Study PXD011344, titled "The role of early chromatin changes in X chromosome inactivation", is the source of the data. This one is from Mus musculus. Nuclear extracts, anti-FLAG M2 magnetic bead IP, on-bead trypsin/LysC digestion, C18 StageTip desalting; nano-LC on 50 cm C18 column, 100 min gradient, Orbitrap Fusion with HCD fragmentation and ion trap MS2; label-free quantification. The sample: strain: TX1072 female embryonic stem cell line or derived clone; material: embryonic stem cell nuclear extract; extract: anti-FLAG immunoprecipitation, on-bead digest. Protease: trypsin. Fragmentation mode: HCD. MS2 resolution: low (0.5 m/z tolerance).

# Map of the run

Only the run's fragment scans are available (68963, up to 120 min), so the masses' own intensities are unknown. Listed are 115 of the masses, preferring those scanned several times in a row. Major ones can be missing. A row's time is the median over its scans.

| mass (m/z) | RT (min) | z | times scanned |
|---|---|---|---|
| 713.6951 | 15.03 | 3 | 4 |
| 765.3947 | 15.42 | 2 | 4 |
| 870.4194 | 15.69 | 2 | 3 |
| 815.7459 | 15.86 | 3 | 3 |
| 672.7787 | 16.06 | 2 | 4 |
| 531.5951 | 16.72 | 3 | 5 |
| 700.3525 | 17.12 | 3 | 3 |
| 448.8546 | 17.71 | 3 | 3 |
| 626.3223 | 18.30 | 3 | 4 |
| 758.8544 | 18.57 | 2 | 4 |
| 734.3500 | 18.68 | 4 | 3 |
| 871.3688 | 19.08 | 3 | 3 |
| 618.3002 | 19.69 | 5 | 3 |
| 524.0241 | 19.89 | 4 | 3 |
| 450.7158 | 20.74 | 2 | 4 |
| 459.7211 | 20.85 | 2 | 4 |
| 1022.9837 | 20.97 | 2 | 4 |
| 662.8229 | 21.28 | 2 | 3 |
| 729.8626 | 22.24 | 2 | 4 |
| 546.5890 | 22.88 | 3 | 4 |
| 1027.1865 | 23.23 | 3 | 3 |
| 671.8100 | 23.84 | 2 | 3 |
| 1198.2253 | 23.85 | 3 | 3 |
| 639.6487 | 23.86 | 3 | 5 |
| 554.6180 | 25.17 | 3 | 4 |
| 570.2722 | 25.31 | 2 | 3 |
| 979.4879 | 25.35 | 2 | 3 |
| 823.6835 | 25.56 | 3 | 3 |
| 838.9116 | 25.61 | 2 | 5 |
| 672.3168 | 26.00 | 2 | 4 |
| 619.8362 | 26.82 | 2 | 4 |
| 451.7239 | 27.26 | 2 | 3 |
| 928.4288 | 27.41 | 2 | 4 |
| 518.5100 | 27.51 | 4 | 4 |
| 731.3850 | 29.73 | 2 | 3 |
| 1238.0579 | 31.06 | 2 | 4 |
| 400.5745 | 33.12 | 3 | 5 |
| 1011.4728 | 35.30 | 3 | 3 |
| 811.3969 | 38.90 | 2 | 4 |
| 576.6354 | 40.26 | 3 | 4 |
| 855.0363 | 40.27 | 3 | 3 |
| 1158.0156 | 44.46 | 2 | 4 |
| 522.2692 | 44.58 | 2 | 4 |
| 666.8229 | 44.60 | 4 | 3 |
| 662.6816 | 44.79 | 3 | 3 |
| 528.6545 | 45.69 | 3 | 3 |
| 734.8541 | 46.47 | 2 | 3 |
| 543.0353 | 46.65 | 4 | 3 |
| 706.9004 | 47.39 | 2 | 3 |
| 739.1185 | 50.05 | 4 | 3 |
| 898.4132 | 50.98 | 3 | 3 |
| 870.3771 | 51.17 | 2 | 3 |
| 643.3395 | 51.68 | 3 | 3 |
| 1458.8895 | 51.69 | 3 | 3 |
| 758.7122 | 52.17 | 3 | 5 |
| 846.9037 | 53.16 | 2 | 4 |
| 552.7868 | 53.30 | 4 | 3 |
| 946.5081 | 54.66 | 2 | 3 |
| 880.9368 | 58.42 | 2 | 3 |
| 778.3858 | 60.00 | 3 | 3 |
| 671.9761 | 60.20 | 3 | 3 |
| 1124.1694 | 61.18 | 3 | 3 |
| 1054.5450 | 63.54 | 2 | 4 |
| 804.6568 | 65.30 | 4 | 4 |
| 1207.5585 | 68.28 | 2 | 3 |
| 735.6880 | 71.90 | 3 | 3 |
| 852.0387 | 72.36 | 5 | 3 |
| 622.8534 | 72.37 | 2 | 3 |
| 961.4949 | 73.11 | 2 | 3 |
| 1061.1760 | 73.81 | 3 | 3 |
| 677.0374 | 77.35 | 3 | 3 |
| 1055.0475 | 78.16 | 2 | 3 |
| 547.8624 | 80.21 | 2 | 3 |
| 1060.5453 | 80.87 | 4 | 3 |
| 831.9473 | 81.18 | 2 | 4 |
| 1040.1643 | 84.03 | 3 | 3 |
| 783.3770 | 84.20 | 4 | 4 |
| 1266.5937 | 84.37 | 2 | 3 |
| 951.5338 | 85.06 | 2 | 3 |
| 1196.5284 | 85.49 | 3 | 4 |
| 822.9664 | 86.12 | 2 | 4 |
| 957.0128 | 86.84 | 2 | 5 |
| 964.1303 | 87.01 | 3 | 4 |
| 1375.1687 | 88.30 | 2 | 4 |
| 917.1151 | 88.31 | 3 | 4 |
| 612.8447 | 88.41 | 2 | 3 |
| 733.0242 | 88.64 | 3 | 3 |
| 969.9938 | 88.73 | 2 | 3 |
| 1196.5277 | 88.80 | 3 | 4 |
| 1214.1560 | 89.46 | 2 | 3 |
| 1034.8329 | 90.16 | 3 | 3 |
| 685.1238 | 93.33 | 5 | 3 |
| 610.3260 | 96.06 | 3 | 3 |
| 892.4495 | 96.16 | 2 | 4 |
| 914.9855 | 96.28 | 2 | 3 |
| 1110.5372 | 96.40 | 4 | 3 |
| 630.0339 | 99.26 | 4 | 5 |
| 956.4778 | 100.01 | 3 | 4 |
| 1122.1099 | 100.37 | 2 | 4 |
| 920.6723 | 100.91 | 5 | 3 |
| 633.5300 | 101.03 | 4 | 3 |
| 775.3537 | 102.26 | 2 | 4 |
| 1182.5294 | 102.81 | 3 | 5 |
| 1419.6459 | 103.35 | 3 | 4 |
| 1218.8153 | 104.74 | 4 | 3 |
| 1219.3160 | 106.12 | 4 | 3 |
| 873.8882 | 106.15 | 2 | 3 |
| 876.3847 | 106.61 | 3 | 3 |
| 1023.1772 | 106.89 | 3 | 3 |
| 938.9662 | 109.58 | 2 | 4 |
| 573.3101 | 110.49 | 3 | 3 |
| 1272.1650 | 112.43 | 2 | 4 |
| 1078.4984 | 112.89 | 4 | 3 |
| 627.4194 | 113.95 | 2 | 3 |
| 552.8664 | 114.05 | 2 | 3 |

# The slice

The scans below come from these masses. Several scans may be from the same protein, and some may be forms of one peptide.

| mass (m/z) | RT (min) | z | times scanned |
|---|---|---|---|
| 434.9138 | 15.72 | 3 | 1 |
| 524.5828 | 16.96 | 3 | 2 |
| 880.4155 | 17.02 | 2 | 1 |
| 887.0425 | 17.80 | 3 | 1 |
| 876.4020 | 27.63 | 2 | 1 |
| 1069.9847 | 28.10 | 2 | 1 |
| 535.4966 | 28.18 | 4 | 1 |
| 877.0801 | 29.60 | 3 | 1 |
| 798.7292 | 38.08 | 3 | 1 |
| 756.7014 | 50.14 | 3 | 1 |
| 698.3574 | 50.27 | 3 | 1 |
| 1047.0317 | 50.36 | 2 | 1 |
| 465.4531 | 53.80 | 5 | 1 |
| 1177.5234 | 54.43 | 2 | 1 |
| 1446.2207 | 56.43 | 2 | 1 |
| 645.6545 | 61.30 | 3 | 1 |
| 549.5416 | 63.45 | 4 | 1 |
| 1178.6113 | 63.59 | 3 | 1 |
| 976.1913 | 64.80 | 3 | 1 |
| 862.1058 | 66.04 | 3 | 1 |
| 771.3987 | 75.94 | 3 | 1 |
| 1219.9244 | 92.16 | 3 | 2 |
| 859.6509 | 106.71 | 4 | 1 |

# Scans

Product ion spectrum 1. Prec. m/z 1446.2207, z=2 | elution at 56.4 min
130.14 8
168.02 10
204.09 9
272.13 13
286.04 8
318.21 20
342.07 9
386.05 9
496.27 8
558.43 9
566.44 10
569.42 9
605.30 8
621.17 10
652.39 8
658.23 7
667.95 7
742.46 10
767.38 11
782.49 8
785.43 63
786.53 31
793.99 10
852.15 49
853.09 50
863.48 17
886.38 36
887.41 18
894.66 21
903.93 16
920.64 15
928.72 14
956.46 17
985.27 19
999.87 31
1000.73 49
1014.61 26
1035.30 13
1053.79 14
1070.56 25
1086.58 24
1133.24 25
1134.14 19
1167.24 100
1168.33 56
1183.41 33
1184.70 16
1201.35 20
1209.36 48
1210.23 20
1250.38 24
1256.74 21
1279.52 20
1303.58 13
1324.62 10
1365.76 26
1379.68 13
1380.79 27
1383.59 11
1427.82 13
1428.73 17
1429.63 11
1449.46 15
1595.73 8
Suggested sequence: IVQTYHVNMAGTNPYTTITPQEINGK with an M+1 precursor 70%; else another sequence or form 30%
Protein: Alpha-actinin-1 (Actn1, Q7TPR4), if the peptide is right
Fragment assignments: 204.09 [y2], 318.21 [y3], 785.43 [y7], 886.38 [y8], 999.87 [y9], 605.30 [b5], 742.46 [b6], 1086.58 [b9], 1053.79 [b19²⁺], 130.14 [y1-NH3], 767.38 [y7-H2O], 1184.70 [y11-NH3], 786.53 [y7 iso1], 887.41 [y8 iso1]

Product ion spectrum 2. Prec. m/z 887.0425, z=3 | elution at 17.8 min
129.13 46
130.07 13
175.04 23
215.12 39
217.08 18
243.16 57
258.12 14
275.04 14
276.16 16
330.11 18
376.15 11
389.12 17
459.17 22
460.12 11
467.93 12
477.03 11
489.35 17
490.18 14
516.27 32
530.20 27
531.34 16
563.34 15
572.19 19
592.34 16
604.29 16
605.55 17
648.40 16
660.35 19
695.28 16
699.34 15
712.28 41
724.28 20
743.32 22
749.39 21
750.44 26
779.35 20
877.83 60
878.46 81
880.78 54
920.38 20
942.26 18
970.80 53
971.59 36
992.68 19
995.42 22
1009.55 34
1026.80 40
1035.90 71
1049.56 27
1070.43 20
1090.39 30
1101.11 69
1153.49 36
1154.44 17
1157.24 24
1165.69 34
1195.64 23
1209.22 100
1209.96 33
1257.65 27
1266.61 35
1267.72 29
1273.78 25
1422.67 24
Suggested sequence: LESEMETDCKAPTAGSGQECSTQEK 99%
Protein: La-related protein 7 (Larp7, Q05CL8)
Fragment assignments: 276.16 [y2], 592.34 [y5], 695.28 [y6], 477.03 [y8²⁺], 1009.55 [y9], 1153.49 [y11], 1422.67 [y14], 712.28 [y14²⁺], 920.38 [y18²⁺], 970.80 [y19²⁺], 1035.90 [y20²⁺], 1101.11 [y21²⁺], 1165.69 [y22²⁺], 1209.22 [y23²⁺], 1273.78 [y24²⁺], 243.16 [b2], 330.11 [b3], 459.17 [b4], 129.13 [y1-H2O], 258.12 [y2-H2O], 572.19 [b5-H2O], 215.12 [a2], 1154.44 [y11 iso1]

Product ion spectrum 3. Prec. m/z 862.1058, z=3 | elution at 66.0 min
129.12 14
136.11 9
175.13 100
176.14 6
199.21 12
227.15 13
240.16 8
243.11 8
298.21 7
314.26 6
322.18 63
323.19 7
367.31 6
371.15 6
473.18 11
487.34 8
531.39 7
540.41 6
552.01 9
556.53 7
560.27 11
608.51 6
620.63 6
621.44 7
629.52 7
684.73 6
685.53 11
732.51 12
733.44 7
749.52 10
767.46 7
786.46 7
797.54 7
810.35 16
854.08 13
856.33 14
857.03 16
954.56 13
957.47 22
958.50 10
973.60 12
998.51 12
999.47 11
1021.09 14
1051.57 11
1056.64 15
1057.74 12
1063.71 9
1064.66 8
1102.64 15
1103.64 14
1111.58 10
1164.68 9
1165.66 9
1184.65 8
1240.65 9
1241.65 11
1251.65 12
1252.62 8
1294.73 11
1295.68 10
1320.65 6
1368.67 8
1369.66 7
Suggested sequence: YLDRFSSELEQIELQNSIKDR with an M+1 precursor 85%; else another sequence or form 15%
Protein: Translation machinery-associated protein 16 (Tma16, Q9CR02)
Fragment assignments: 175.13 [y1], 531.39 [y4], 973.60 [y8], 487.34 [y8²⁺], 1102.64 [y9], 552.01 [y9²⁺], 608.51 [y10²⁺], 998.51 [b8], 1111.58 [b9], 556.53 [b9²⁺], 1240.65 [b10], 1368.67 [b11], 684.73 [b11²⁺], 732.51 [y6 or b12-H2O²⁺], 136.11 [immonium Y], 1369.66 [b11 iso1]

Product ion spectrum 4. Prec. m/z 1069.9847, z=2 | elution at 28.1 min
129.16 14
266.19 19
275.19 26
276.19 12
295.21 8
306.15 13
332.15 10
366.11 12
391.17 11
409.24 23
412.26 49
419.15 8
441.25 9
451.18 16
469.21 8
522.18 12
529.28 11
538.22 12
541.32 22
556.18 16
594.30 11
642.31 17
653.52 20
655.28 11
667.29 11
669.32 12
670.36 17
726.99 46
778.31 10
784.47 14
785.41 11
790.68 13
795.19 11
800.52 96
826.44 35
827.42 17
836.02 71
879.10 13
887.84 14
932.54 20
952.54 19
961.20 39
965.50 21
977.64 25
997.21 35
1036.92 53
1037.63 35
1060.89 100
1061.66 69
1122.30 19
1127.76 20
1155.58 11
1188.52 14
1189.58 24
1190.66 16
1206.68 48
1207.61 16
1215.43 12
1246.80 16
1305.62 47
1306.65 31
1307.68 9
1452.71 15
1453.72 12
Suggested sequence: M[+15.9949]SAYAFFVQTC[+47.9847]REEHKK 85%; else another sequence or form 15%
Protein: High mobility group protein B3 (Hmgb3, O54879)
Fragment assignments: 275.19 [y2], 412.26 [y3], 541.32 [y4], 670.36 [y5], 826.44 [y6], 1206.68 [y9], 1305.62 [y10], 653.52 [y10²⁺], 1452.71 [y11], 726.99 [y11²⁺], 800.52 [y12²⁺], 836.02 [y13²⁺], 306.15 [b3], 469.21 [b4], 1188.52 [y9-H2O], 1189.58 [y9-NH3], 451.18 [b4-H2O], 522.18 [b5-H2O], 669.32 [b6-H2O], 441.25 [a4], 1060.89 [precursor-H2O²⁺], 827.42 [y6 iso1], 1190.66 [y9-NH3 iso1], 1207.61 [y9 iso1], 1306.65 [y10 iso1], 1453.72 [y11 iso1]

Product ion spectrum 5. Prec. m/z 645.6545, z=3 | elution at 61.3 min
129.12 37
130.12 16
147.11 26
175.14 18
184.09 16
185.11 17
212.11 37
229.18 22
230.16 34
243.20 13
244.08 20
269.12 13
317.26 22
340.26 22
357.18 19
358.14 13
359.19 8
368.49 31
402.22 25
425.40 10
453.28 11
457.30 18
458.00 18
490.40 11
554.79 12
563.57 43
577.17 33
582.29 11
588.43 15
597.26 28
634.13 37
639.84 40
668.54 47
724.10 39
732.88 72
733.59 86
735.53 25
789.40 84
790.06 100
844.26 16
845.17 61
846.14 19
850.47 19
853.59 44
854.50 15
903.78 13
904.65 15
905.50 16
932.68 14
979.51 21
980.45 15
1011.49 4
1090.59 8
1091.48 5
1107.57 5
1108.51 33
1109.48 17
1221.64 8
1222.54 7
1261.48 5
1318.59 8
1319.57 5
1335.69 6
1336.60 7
Suggested sequence: AGTQIENIEEDFRDGLK 99%
Protein: Alpha-actinin-1 (Actn1, Q7TPR4)
Fragment assignments: 147.11 [y1], 317.26 [y3], 588.43 [y5], 735.53 [y6], 368.49 [y6²⁺], 850.47 [y7], 979.51 [y8], 490.40 [y8²⁺], 1108.51 [y9], 554.79 [y9²⁺], 1221.64 [y10], 1335.69 [y11], 668.54 [y11²⁺], 732.88 [y12²⁺], 789.40 [y13²⁺], 853.59 [y14²⁺], 932.68 [y16²⁺], 129.12 [b2], 230.16 [b3], 243.20 [y2-NH3], 1090.59 [y9-H2O], 1318.59 [y11-NH3], 212.11 [b3-H2O], 340.26 [b4-H2O], 453.28 [b5-H2O], 582.29 [b6-H2O], 639.84 [precursor-H2O³⁺], 980.45 [y8 iso1], 1091.48 [y9-H2O iso1], 1109.48 [y9 iso1], 1222.54 [y10 iso1], 1319.57 [y11-NH3 iso1]

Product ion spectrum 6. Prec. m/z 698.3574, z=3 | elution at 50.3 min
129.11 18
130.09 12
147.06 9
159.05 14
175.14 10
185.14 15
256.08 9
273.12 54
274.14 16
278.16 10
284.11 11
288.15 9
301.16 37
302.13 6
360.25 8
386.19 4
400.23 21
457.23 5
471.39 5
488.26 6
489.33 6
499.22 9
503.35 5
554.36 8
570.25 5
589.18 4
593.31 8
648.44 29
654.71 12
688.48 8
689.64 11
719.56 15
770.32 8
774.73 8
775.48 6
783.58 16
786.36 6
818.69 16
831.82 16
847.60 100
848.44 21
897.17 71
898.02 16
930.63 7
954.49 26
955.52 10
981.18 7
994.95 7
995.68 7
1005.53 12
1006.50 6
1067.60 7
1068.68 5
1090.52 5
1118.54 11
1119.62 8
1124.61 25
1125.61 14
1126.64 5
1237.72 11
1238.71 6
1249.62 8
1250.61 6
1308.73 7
Suggested sequence: NWVGAQEALGLHESLQGQR 99%
Protein: Gem-associated protein 5 (Gemin5, Q8BX17)
Fragment assignments: 175.14 [y1], 360.25 [y3], 488.26 [y4], 688.48 [y6], 954.49 [y8], 1067.60 [y9], 1124.61 [y10], 1237.72 [y11], 1308.73 [y12], 719.56 [y13²⁺], 783.58 [y14²⁺], 847.60 [y16²⁺], 897.17 [y17²⁺], 301.16 [b2], 400.23 [b3], 457.23 [b4], 570.25 [b11²⁺], 981.18 [y18-H2O²⁺], 284.11 [b2-NH3], 273.12 [a2], 159.05 [immonium W], 955.52 [y8 iso1], 1068.68 [y9 iso1], 1125.61 [y10 iso1], 1238.71 [y11 iso1]

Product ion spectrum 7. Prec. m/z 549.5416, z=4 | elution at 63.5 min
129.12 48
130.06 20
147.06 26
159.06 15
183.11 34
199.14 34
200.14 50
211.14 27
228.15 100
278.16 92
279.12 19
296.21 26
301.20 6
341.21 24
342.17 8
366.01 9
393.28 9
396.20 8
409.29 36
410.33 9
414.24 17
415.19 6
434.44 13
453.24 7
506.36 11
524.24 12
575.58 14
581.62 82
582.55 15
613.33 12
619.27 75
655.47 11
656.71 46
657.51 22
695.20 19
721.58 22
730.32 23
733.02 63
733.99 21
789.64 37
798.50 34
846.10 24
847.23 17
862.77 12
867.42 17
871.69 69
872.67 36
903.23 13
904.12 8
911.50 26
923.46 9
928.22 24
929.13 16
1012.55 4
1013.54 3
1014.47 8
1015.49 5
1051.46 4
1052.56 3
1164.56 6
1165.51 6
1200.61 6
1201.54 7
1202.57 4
Suggested sequence: LNLIGDKLQWFHSHLDMK 99%
Protein: Translation machinery-associated protein 16 (Tma16, Q9CR02)
Fragment assignments: 147.06 [y1], 278.16 [y2], 393.28 [y3], 506.36 [y4], 730.32 [y6], 867.42 [y7], 1014.47 [y8], 1200.61 [y9], 721.58 [y11²⁺], 524.24 [y12³⁺], 871.69 [y14²⁺], 581.62 [y14³⁺], 928.22 [y15²⁺], 619.27 [y15³⁺], 656.71 [y16³⁺], 228.15 [b2], 341.21 [b3], 129.12 [y1-H2O], 211.14 [b2-NH3], 1164.56 [b10-NH3], 200.14 [a2], 434.44 [b8²⁺ or y7²⁺], 159.06 [immonium W], 1015.49 [y8 iso1], 1165.51 [b10-NH3 iso1]

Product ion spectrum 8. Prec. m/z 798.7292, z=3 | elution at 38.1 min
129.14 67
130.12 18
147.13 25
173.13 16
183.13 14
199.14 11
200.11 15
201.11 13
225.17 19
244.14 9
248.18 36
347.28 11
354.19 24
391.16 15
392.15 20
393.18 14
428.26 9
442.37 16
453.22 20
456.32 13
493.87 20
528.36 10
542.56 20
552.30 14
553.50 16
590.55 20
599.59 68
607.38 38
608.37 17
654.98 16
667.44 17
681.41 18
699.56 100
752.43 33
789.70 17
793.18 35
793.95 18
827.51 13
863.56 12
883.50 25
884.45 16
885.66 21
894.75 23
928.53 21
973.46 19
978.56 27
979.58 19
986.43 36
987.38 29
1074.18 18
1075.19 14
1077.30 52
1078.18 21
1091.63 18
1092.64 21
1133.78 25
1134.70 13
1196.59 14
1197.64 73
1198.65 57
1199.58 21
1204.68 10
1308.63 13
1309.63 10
Suggested sequence: KLGEMWNNLSDNEKQPYVTK 99%
Protein: High mobility group protein B3 (Hmgb3, O54879)
Fragment assignments: 147.13 [y1], 248.18 [y2], 347.28 [y3], 607.38 [y5], 863.56 [y7], 1308.63 [y11], 654.98 [y11²⁺], 699.56 [y17³⁺], 1077.30 [y18²⁺], 1133.78 [y19²⁺], 428.26 [b4], 973.46 [b8], 894.75 [b15²⁺], 1074.18 [b18²⁺], 129.14 [y1-H2O], 225.17 [b2-NH3], 885.66 [b15-H2O²⁺], 793.18 [precursor-H2O³⁺], 608.37 [y5 iso1], 1309.63 [y11 iso1]

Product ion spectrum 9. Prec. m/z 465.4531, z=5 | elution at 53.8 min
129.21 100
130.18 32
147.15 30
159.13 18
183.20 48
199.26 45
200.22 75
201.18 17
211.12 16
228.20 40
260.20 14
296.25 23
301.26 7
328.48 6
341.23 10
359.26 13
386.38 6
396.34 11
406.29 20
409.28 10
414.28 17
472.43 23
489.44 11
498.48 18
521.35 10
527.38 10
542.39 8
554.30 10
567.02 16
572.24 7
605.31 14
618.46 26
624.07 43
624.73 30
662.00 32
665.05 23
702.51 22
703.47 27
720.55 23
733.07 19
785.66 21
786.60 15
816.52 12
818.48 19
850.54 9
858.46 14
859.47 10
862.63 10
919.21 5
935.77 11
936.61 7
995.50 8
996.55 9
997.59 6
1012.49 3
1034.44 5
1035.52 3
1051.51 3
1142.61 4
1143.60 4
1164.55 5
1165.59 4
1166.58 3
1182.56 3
Against scan 7, the neutral mass is about 128.09 Da heavier. Shared peaks include scan 7's b2, b3 and y1. Shifted by that mass: scan 7's y2 to 406.29 (y3 here), y3 to 521.35 (y4 here), y6 to 858.46 (y7 here), y7 to 995.50 (y8 here), y8 to 1142.61 (y9 here).
Suggested sequence: LNLIGDKLQWFHSHLDMKK 99%
Protein: Translation machinery-associated protein 16 (Tma16, Q9CR02)
Fragment assignments: 147.15 [y1], 406.29 [y3], 521.35 [y4], 386.38 [y6²⁺], 858.46 [y7], 995.50 [y8], 1142.61 [y9], 572.24 [y9²⁺], 785.66 [y12²⁺], 567.02 [y13³⁺], 605.31 [y14³⁺], 935.77 [y15²⁺], 624.07 [y15³⁺], 662.00 [y16³⁺], 228.20 [b2], 341.23 [b3], 129.21 [y1-H2O], 211.12 [b2-NH3], 850.54 [b8-NH3], 200.22 [a2], 498.48 [b9²⁺ or y8²⁺], 665.05 [y10²⁺ or b11²⁺], 159.13 [immonium W], 859.47 [y7 iso1], 1143.60 [y9 iso1]

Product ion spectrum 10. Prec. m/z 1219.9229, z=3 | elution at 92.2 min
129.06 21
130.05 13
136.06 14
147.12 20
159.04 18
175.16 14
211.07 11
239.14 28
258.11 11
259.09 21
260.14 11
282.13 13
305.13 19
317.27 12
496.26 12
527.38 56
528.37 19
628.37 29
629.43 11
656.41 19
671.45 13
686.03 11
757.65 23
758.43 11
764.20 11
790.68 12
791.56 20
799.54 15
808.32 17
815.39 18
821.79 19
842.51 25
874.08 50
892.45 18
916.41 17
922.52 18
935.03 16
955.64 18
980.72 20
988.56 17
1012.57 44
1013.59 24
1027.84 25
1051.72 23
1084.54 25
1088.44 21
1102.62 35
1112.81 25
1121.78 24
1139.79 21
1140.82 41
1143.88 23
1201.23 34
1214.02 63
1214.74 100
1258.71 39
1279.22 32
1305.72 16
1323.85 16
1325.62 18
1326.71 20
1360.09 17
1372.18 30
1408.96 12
Suggested sequence: HTQESCETWGVNGETGTLVDMKELGIWEPLAVK 99%
Protein: T-complex protein 1 subunit gamma (Cct3, P80318)
Fragment assignments: 147.12 [y1], 317.27 [y3], 527.38 [y5], 656.41 [y6], 842.51 [y7], 955.64 [y8], 1012.57 [y9], 757.65 [y13²⁺], 1143.88 [y21²⁺], 1372.18 [y25²⁺], 1140.82 [y31³⁺], 239.14 [b2], 496.26 [b4], 815.39 [b7], 916.41 [b8], 1102.62 [b9], 1323.85 [b24²⁺], 1408.96 [b26²⁺], 1084.54 [b9-H2O], 211.07 [a2], 1214.02 [precursor-H2O³⁺], 159.04 [immonium W], 528.37 [y5 iso1], 1013.59 [y9 iso1]

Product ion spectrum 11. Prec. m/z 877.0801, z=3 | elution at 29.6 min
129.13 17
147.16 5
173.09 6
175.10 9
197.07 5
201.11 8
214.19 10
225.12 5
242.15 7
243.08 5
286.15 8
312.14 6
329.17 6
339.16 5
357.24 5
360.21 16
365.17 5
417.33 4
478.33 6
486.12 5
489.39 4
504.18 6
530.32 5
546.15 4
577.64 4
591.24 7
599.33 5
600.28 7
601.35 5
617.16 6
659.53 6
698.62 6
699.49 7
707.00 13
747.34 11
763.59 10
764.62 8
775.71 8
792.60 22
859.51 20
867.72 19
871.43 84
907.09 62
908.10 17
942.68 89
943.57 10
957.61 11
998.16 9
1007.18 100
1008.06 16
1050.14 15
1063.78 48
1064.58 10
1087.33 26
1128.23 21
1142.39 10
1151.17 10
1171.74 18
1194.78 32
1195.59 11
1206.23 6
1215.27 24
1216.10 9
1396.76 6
Suggested sequence: AESSELEAGTAGNPRETDTLPEQAR 99%
Protein: DBF4-type zinc finger-containing protein 2 homolog (Zdbf2, Q5SS00)
Fragment assignments: 175.10 [y1], 707.00 [y12²⁺], 792.60 [y14²⁺], 907.09 [y17²⁺], 942.68 [y18²⁺], 1007.18 [y19²⁺], 1063.78 [y20²⁺], 1128.23 [y21²⁺], 1171.74 [y22²⁺], 1215.27 [y23²⁺], 201.11 [b2], 504.18 [b5], 617.16 [b6], 1142.39 [y10-NH3], 998.16 [y19-H2O²⁺], 1206.23 [y23-H2O²⁺], 173.09 [a2], 871.43 [precursor-H2O³⁺]

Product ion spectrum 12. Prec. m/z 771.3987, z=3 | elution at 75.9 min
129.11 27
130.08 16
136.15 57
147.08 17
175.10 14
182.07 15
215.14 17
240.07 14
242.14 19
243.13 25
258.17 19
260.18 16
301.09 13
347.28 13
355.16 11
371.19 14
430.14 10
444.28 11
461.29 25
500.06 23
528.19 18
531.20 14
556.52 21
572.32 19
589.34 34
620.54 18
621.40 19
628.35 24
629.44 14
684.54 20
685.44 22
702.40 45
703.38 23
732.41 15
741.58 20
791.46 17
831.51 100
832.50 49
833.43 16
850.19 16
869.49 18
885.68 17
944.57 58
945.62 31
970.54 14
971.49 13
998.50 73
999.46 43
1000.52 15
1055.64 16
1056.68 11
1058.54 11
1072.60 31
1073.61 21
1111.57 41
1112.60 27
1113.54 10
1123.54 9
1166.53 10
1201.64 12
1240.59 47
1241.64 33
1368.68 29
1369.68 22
Suggested sequence: YLDRFSSELEQIELQNSIK 99%
Protein: Translation machinery-associated protein 16 (Tma16, Q9CR02)
Fragment assignments: 147.08 [y1], 260.18 [y2], 347.28 [y3], 461.29 [y4], 589.34 [y5], 702.40 [y6], 831.51 [y7], 944.57 [y8], 1072.60 [y9], 1201.64 [y10], 869.49 [b7], 998.50 [b8], 1111.57 [b9], 556.52 [b9²⁺], 1240.59 [b10], 1368.68 [b11], 741.58 [b12²⁺], 129.11 [y1-H2O], 242.14 [y2-H2O], 444.28 [y4-NH3], 572.32 [y5-NH3], 1055.64 [y9-NH3], 531.20 [b4-NH3], 732.41 [b12-H2O²⁺], 136.15 [immonium Y], 703.38 [y6 iso1], 832.50 [y7 iso1], 945.62 [y8 iso1], 999.46 [b8 iso1], 1056.68 [y9-NH3 iso1], 1073.61 [y9 iso1], 1112.60 [b9 iso1], 1241.64 [b10 iso1], 1369.68 [b11 iso1]

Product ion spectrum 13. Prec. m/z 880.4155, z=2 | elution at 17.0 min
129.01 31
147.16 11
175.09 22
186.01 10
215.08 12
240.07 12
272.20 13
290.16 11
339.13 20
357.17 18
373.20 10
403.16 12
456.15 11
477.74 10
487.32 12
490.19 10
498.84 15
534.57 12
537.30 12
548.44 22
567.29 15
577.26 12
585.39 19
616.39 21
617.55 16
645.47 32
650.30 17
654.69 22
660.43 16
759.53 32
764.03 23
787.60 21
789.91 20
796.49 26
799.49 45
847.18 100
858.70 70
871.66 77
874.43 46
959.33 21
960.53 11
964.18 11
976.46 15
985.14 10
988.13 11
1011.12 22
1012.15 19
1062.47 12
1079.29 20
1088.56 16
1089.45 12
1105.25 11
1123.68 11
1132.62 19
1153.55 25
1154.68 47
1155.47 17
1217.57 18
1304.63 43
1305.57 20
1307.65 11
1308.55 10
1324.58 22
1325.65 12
Suggested sequence: EINVSEETHAYSQPR 99%
Protein: DBF4-type zinc finger-containing protein 2 homolog (Zdbf2, Q5SS00)
Fragment assignments: 175.09 [y1], 272.20 [y2], 487.32 [y4], 650.30 [y5], 858.70 [y7], 959.33 [y8], 1088.56 [y9], 1217.57 [y10], 1304.63 [y11], 759.53 [y13²⁺], 357.17 [b3], 456.15 [b4], 339.13 [b3-H2O], 215.08 [a2], 871.66 [precursor-H2O²⁺], 1089.45 [y9 iso1], 1305.57 [y11 iso1]

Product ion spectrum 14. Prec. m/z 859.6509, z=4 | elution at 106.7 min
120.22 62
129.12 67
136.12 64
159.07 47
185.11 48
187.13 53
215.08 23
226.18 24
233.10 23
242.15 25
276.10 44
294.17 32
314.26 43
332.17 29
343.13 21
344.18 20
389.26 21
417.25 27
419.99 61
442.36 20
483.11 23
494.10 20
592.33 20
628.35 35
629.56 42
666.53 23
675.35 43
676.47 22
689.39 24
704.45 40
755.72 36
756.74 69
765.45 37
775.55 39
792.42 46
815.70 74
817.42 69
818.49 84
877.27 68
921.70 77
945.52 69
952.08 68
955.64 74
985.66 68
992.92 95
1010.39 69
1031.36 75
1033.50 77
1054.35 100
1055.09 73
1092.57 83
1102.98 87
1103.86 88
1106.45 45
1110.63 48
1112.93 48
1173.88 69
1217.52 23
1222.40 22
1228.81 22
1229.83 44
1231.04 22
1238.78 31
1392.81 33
Suggested sequence: unassigned

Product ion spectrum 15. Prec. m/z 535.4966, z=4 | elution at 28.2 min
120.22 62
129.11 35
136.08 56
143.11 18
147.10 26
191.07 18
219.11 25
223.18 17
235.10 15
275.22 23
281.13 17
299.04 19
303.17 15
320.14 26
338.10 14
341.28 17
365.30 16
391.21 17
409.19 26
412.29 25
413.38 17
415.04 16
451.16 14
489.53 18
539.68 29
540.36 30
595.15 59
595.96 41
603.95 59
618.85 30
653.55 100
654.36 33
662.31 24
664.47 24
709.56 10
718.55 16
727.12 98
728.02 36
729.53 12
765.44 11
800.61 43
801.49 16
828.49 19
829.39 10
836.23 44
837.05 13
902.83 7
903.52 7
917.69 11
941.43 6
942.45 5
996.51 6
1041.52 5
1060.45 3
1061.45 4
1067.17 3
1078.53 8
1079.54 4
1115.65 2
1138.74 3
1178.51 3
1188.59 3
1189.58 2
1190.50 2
Same neutral mass as scan 4, at another charge and at about the same time. The peaks in common include that scan's y2, y3, y10²⁺, y11²⁺, y12²⁺ and y13²⁺.
Suggested sequence: M[+15.9949]SAYAFFVQTC[+47.9847]REEHKK 85%; else another sequence or form 15%
Protein: High mobility group protein B3 (Hmgb3, O54879)
Fragment assignments: 147.10 [y1], 275.22 [y2], 412.29 [y3], 489.53 [y7²⁺], 1078.53 [y8], 539.68 [y8²⁺], 603.95 [y9²⁺], 653.55 [y10²⁺], 727.12 [y11²⁺], 800.61 [y12²⁺], 836.23 [y13²⁺], 917.69 [y14²⁺], 996.51 [y16²⁺], 235.10 [b2], 1061.45 [b9], 129.11 [y1-H2O], 1060.45 [y8-H2O], 1188.59 [y9-H2O], 451.16 [b4-H2O], 120.22 [immonium F], 136.08 [immonium Y], 1079.54 [y8 iso1]

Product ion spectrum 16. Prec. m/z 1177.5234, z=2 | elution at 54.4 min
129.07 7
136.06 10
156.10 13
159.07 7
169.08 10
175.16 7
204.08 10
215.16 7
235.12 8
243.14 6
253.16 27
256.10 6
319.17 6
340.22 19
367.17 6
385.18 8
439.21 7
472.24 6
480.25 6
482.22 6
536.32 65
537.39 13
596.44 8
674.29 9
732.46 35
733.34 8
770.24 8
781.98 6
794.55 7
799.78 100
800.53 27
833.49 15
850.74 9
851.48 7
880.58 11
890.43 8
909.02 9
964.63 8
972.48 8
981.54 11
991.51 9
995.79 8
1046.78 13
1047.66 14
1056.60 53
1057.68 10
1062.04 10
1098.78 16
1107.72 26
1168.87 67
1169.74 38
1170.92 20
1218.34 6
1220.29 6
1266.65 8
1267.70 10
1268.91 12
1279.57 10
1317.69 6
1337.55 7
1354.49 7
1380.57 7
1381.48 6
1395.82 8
Suggested sequence: LEPASESSDTDEEMTPVPVSPH 99%
Protein: Translation machinery-associated protein 16 (Tma16, Q9CR02)
Fragment assignments: 156.10 [y1], 253.16 [y2], 439.21 [y4], 536.32 [y5], 732.46 [y7], 833.49 [y8], 964.63 [y9], 1337.55 [y12], 972.48 [y18²⁺], 1056.60 [y20²⁺], 243.14 [b2], 235.12 [y2-H2O], 1047.66 [y20-H2O²⁺], 480.25 [b5-H2O], 215.16 [a2], 340.22 [y3 or b3], 1168.87 [precursor-H2O²⁺], 537.39 [y5 iso1], 733.34 [y7 iso1]

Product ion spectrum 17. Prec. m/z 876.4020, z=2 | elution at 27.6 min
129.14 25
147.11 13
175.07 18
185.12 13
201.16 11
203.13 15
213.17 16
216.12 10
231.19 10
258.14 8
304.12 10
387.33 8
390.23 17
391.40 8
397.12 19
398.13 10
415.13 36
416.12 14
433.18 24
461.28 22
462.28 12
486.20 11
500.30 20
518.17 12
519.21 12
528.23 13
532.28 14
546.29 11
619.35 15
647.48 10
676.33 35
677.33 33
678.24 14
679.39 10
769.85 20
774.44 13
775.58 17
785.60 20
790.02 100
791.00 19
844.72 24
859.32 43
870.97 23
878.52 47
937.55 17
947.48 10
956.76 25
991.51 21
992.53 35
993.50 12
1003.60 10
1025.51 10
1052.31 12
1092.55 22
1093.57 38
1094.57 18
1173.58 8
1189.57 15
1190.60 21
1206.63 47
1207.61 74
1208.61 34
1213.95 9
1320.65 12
Suggested sequence: ETSDINTDSLGSAANEK 99%
Protein: DBF4-type zinc finger-containing protein 2 homolog (Zdbf2, Q5SS00)
Fragment assignments: 147.11 [y1], 390.23 [y3], 461.28 [y4], 532.28 [y5], 619.35 [y6], 676.33 [y7], 991.51 [y10], 1092.55 [y11], 1206.63 [y12], 231.19 [b2], 433.18 [b4], 546.29 [b5], 129.14 [y1-H2O], 258.14 [y2-H2O], 1189.57 [y12-NH3], 213.17 [b2-H2O], 415.13 [b4-H2O], 528.23 [b5-H2O], 859.32 [b8-NH3], 203.13 [a2], 416.12 [b4-H2O iso1]

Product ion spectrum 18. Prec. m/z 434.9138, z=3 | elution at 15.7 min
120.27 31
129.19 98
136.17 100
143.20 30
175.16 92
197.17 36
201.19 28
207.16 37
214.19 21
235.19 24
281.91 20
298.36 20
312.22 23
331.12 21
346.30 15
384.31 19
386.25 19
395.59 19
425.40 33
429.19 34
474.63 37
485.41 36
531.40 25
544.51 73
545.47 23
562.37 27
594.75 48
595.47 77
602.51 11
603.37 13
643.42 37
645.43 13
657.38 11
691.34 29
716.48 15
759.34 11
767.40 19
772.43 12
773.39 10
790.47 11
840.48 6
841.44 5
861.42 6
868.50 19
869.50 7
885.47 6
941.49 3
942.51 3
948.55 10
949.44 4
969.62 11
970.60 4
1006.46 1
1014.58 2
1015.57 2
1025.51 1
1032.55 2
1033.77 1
Suggested sequence: QLISAVEHLHR 99%
Protein: Hormonally up-regulated neu tumor-associated kinase (Hunk, O88866)
Fragment assignments: 175.16 [y1], 312.22 [y2], 425.40 [y3], 562.37 [y4], 691.34 [y5], 346.30 [y5²⁺], 790.47 [y6], 395.59 [y6²⁺], 861.42 [y7], 948.55 [y8], 474.63 [y8²⁺], 531.40 [y9²⁺], 772.43 [y6-H2O], 214.19 [a2], 281.91 [y4²⁺ or y7-H2O³⁺], 429.19 [precursor-H2O³⁺], 949.44 [y8 iso1]

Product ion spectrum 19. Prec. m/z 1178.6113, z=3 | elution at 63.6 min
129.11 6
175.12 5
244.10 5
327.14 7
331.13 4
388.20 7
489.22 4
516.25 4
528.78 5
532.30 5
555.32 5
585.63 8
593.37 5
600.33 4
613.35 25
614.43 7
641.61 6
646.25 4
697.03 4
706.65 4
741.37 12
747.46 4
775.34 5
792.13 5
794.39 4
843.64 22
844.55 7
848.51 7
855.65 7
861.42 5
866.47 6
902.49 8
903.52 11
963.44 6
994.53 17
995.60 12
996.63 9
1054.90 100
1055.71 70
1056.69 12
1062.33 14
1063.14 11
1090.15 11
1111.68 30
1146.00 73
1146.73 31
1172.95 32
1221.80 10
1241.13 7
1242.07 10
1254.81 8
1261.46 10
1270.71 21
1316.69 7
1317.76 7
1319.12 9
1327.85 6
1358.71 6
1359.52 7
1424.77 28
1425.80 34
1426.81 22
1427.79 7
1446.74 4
Suggested sequence: none found

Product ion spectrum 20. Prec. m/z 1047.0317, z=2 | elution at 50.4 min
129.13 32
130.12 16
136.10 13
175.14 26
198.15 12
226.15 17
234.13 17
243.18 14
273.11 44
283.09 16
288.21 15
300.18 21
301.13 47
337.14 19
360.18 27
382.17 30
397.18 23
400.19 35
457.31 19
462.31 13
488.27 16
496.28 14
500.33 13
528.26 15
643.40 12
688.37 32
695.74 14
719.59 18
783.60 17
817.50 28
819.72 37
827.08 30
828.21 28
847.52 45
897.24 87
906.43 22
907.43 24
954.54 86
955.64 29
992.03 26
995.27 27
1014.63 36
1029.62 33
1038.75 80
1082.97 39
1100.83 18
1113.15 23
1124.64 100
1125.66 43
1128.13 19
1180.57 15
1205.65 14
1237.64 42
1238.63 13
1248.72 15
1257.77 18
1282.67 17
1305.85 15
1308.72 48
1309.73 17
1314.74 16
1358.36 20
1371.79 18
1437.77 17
The same neutral mass as scan 6, in a different charge state and at about the same time. Shared peaks include that scan's y8, y10, y11, y12, y13²⁺, y14²⁺, y16²⁺ and y17²⁺.
Suggested sequence: NWVGAQEALGLHESLQGQR 99%
Protein: Gem-associated protein 5 (Gemin5, Q8BX17)
Fragment assignments: 175.14 [y1], 360.18 [y3], 488.27 [y4], 688.37 [y6], 817.50 [y7], 954.54 [y8], 1124.64 [y10], 1237.64 [y11], 1308.72 [y12], 1437.77 [y13], 719.59 [y13²⁺], 783.60 [y14²⁺], 847.52 [y16²⁺], 897.24 [y17²⁺], 301.13 [b2], 400.19 [b3], 457.31 [b4], 528.26 [b5], 283.09 [b2-H2O], 382.17 [b3-H2O], 273.11 [a2], 500.33 [a5], 955.64 [y8 iso1], 1125.66 [y10 iso1], 1238.63 [y11 iso1], 1309.73 [y12 iso1]

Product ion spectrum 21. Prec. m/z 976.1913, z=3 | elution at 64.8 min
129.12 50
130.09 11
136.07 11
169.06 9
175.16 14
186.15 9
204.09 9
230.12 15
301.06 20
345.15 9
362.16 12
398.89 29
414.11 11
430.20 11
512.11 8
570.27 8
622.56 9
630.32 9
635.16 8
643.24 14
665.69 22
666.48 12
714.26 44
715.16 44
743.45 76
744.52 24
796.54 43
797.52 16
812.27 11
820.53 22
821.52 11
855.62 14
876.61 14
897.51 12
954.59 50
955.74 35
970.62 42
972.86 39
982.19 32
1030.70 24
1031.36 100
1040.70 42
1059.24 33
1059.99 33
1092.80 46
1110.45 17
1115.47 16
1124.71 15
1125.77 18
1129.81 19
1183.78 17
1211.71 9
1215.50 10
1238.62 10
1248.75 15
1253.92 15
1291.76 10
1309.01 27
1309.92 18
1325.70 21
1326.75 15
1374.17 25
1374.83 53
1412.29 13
Suggested sequence: SSRGELIPISPSTEFGGSGIGTPPSVLKR 90%
Protein: Myb-related protein B (Mybl2, P48972)
Fragment assignments: 175.16 [y1], 796.54 [y7], 398.89 [y7²⁺], 897.51 [y8], 954.59 [y9], 1124.71 [y11], 1211.71 [y12], 635.16 [y13²⁺], 1092.80 [y22²⁺], 630.32 [b6], 743.45 [b7], 1040.70 [b10], 1325.70 [b13 or y14], 744.52 [b7 iso1], 797.52 [y7 iso1], 955.74 [y9 iso1]

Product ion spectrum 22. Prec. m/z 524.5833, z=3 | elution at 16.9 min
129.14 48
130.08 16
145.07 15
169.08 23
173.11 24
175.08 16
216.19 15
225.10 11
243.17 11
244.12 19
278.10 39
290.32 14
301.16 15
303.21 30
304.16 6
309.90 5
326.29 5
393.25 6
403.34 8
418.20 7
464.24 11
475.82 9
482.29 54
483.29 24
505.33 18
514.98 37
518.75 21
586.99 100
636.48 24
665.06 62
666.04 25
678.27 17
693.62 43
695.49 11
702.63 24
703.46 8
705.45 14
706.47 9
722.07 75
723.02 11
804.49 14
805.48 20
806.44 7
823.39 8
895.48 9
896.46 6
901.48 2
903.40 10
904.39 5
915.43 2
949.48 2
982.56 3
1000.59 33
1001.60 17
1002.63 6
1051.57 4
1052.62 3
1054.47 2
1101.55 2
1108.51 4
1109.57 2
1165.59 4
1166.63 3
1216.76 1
Suggested sequence: [+42.0106]-SGGGVIRGPAGNNDCR 99%
Protein: Serine/arginine-rich splicing factor 1 (Srsf1, Q6PDM2)
Fragment assignments: 175.08 [y1], 278.10 [y2], 393.25 [y3], 678.27 [y6], 903.40 [y9], 586.99 [y11²⁺], 636.48 [y12²⁺], 665.06 [y13²⁺], 693.62 [y14²⁺], 722.07 [y15²⁺], 244.12 [b3], 301.16 [b4], 823.39 [b9], 169.08 [b2-H2O], 805.48 [b9-H2O], 403.34 [b9-H2O²⁺], 216.19 [a3], 518.75 [precursor-H2O³⁺], 904.39 [y9 iso1]

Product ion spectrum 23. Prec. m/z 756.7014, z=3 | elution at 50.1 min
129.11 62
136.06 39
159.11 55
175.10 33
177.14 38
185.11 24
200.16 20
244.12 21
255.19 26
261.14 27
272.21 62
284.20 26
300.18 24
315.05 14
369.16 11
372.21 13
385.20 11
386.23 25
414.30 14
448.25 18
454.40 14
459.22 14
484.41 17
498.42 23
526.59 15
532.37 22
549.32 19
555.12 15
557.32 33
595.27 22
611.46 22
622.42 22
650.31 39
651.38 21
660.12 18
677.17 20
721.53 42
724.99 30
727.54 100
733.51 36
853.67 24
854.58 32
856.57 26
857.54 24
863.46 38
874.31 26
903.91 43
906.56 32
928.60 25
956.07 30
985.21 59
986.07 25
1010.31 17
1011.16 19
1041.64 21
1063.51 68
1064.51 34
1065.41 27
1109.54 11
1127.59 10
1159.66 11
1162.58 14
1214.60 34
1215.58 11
Suggested sequence: WLNENYTGKVPCNVTYPNR 98%
Protein: Hormonally up-regulated neu tumor-associated kinase (Hunk, O88866)
Fragment assignments: 175.10 [y1], 386.23 [y3], 549.32 [y4], 650.31 [y5], 863.46 [y7], 1063.51 [y9], 1162.58 [y10], 724.99 [y13²⁺], 985.21 [y17²⁺], 1041.64 [y18²⁺], 300.18 [b2], 414.30 [b3], 369.16 [y3-NH3], 272.21 [a2], 136.06 [immonium Y], 159.11 [immonium W], 651.38 [y5 iso1], 1064.51 [y9 iso1]

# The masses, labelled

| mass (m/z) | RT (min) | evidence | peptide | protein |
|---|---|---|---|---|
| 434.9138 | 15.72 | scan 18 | QLISAVEHLHR | Hunk |
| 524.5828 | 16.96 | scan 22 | [+42.0106]-SGGGVIRGPAGNNDCR | Srsf1 |
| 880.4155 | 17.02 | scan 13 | EINVSEETHAYSQPR | Zdbf2 |
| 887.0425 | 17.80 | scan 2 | LESEMETDCKAPTAGSGQECSTQEK | Larp7 |
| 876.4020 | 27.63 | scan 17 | ETSDINTDSLGSAANEK | Zdbf2 |
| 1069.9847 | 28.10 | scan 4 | M[+15.9949]SAYAFFVQTC[+47.9847]REEHKK | Hmgb3 |
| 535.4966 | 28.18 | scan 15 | M[+15.9949]SAYAFFVQTC[+47.9847]REEHKK | Hmgb3 |
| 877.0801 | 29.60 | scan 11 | AESSELEAGTAGNPRETDTLPEQAR | Zdbf2 |
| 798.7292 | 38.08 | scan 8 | KLGEMWNNLSDNEKQPYVTK | Hmgb3 |
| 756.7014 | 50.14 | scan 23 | WLNENYTGKVPCNVTYPNR | Hunk |
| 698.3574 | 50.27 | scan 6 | NWVGAQEALGLHESLQGQR | Gemin5 |
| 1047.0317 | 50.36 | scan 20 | NWVGAQEALGLHESLQGQR | Gemin5 |
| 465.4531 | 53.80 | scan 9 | LNLIGDKLQWFHSHLDMKK | Tma16 |
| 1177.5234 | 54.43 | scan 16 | LEPASESSDTDEEMTPVPVSPH | Tma16 |
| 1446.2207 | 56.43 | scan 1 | IVQTYHVNMAGTNPYTTITPQEINGK with an M+1 precursor (uncertain) | Actn1, if the peptide is right |
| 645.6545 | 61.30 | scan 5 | AGTQIENIEEDFRDGLK | Actn1 |
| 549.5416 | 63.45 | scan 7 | LNLIGDKLQWFHSHLDMK | Tma16 |
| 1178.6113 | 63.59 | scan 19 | unknown | - |
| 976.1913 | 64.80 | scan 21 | SSRGELIPISPSTEFGGSGIGTPPSVLKR | Mybl2 |
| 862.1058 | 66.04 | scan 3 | YLDRFSSELEQIELQNSIKDR with an M+1 precursor | Tma16 |
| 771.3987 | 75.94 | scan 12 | YLDRFSSELEQIELQNSIK | Tma16 |
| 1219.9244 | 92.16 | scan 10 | HTQESCETWGVNGETGTLVDMKELGIWEPLAVK | Cct3 |
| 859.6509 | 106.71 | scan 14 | unknown | - |

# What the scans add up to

- Scans 3, 7, 9, 12 and 16: 5 peptides of Translation machinery-associated protein 16 (Tma16, Q9CR02). These scans cover residues 48-66, 81-101 and 200-221 of its 221 residues.
- Scans 4, 8 and 15: 2 peptides of High mobility group protein B3 (Hmgb3, O54879). These scans cover residues 13-29 and 126-145 of its 200 residues.
- Scans 11, 13 and 17: 3 peptides of DBF4-type zinc finger-containing protein 2 homolog (Zdbf2, Q5SS00). These scans cover residues 287-311, 442-456 and 1585-1601 of its 2493 residues.
- Scans 18 and 23: 2 peptides of Hormonally up-regulated neu tumor-associated kinase (Hunk, O88866). These scans cover residues 169-179 and 319-337 of its 714 residues.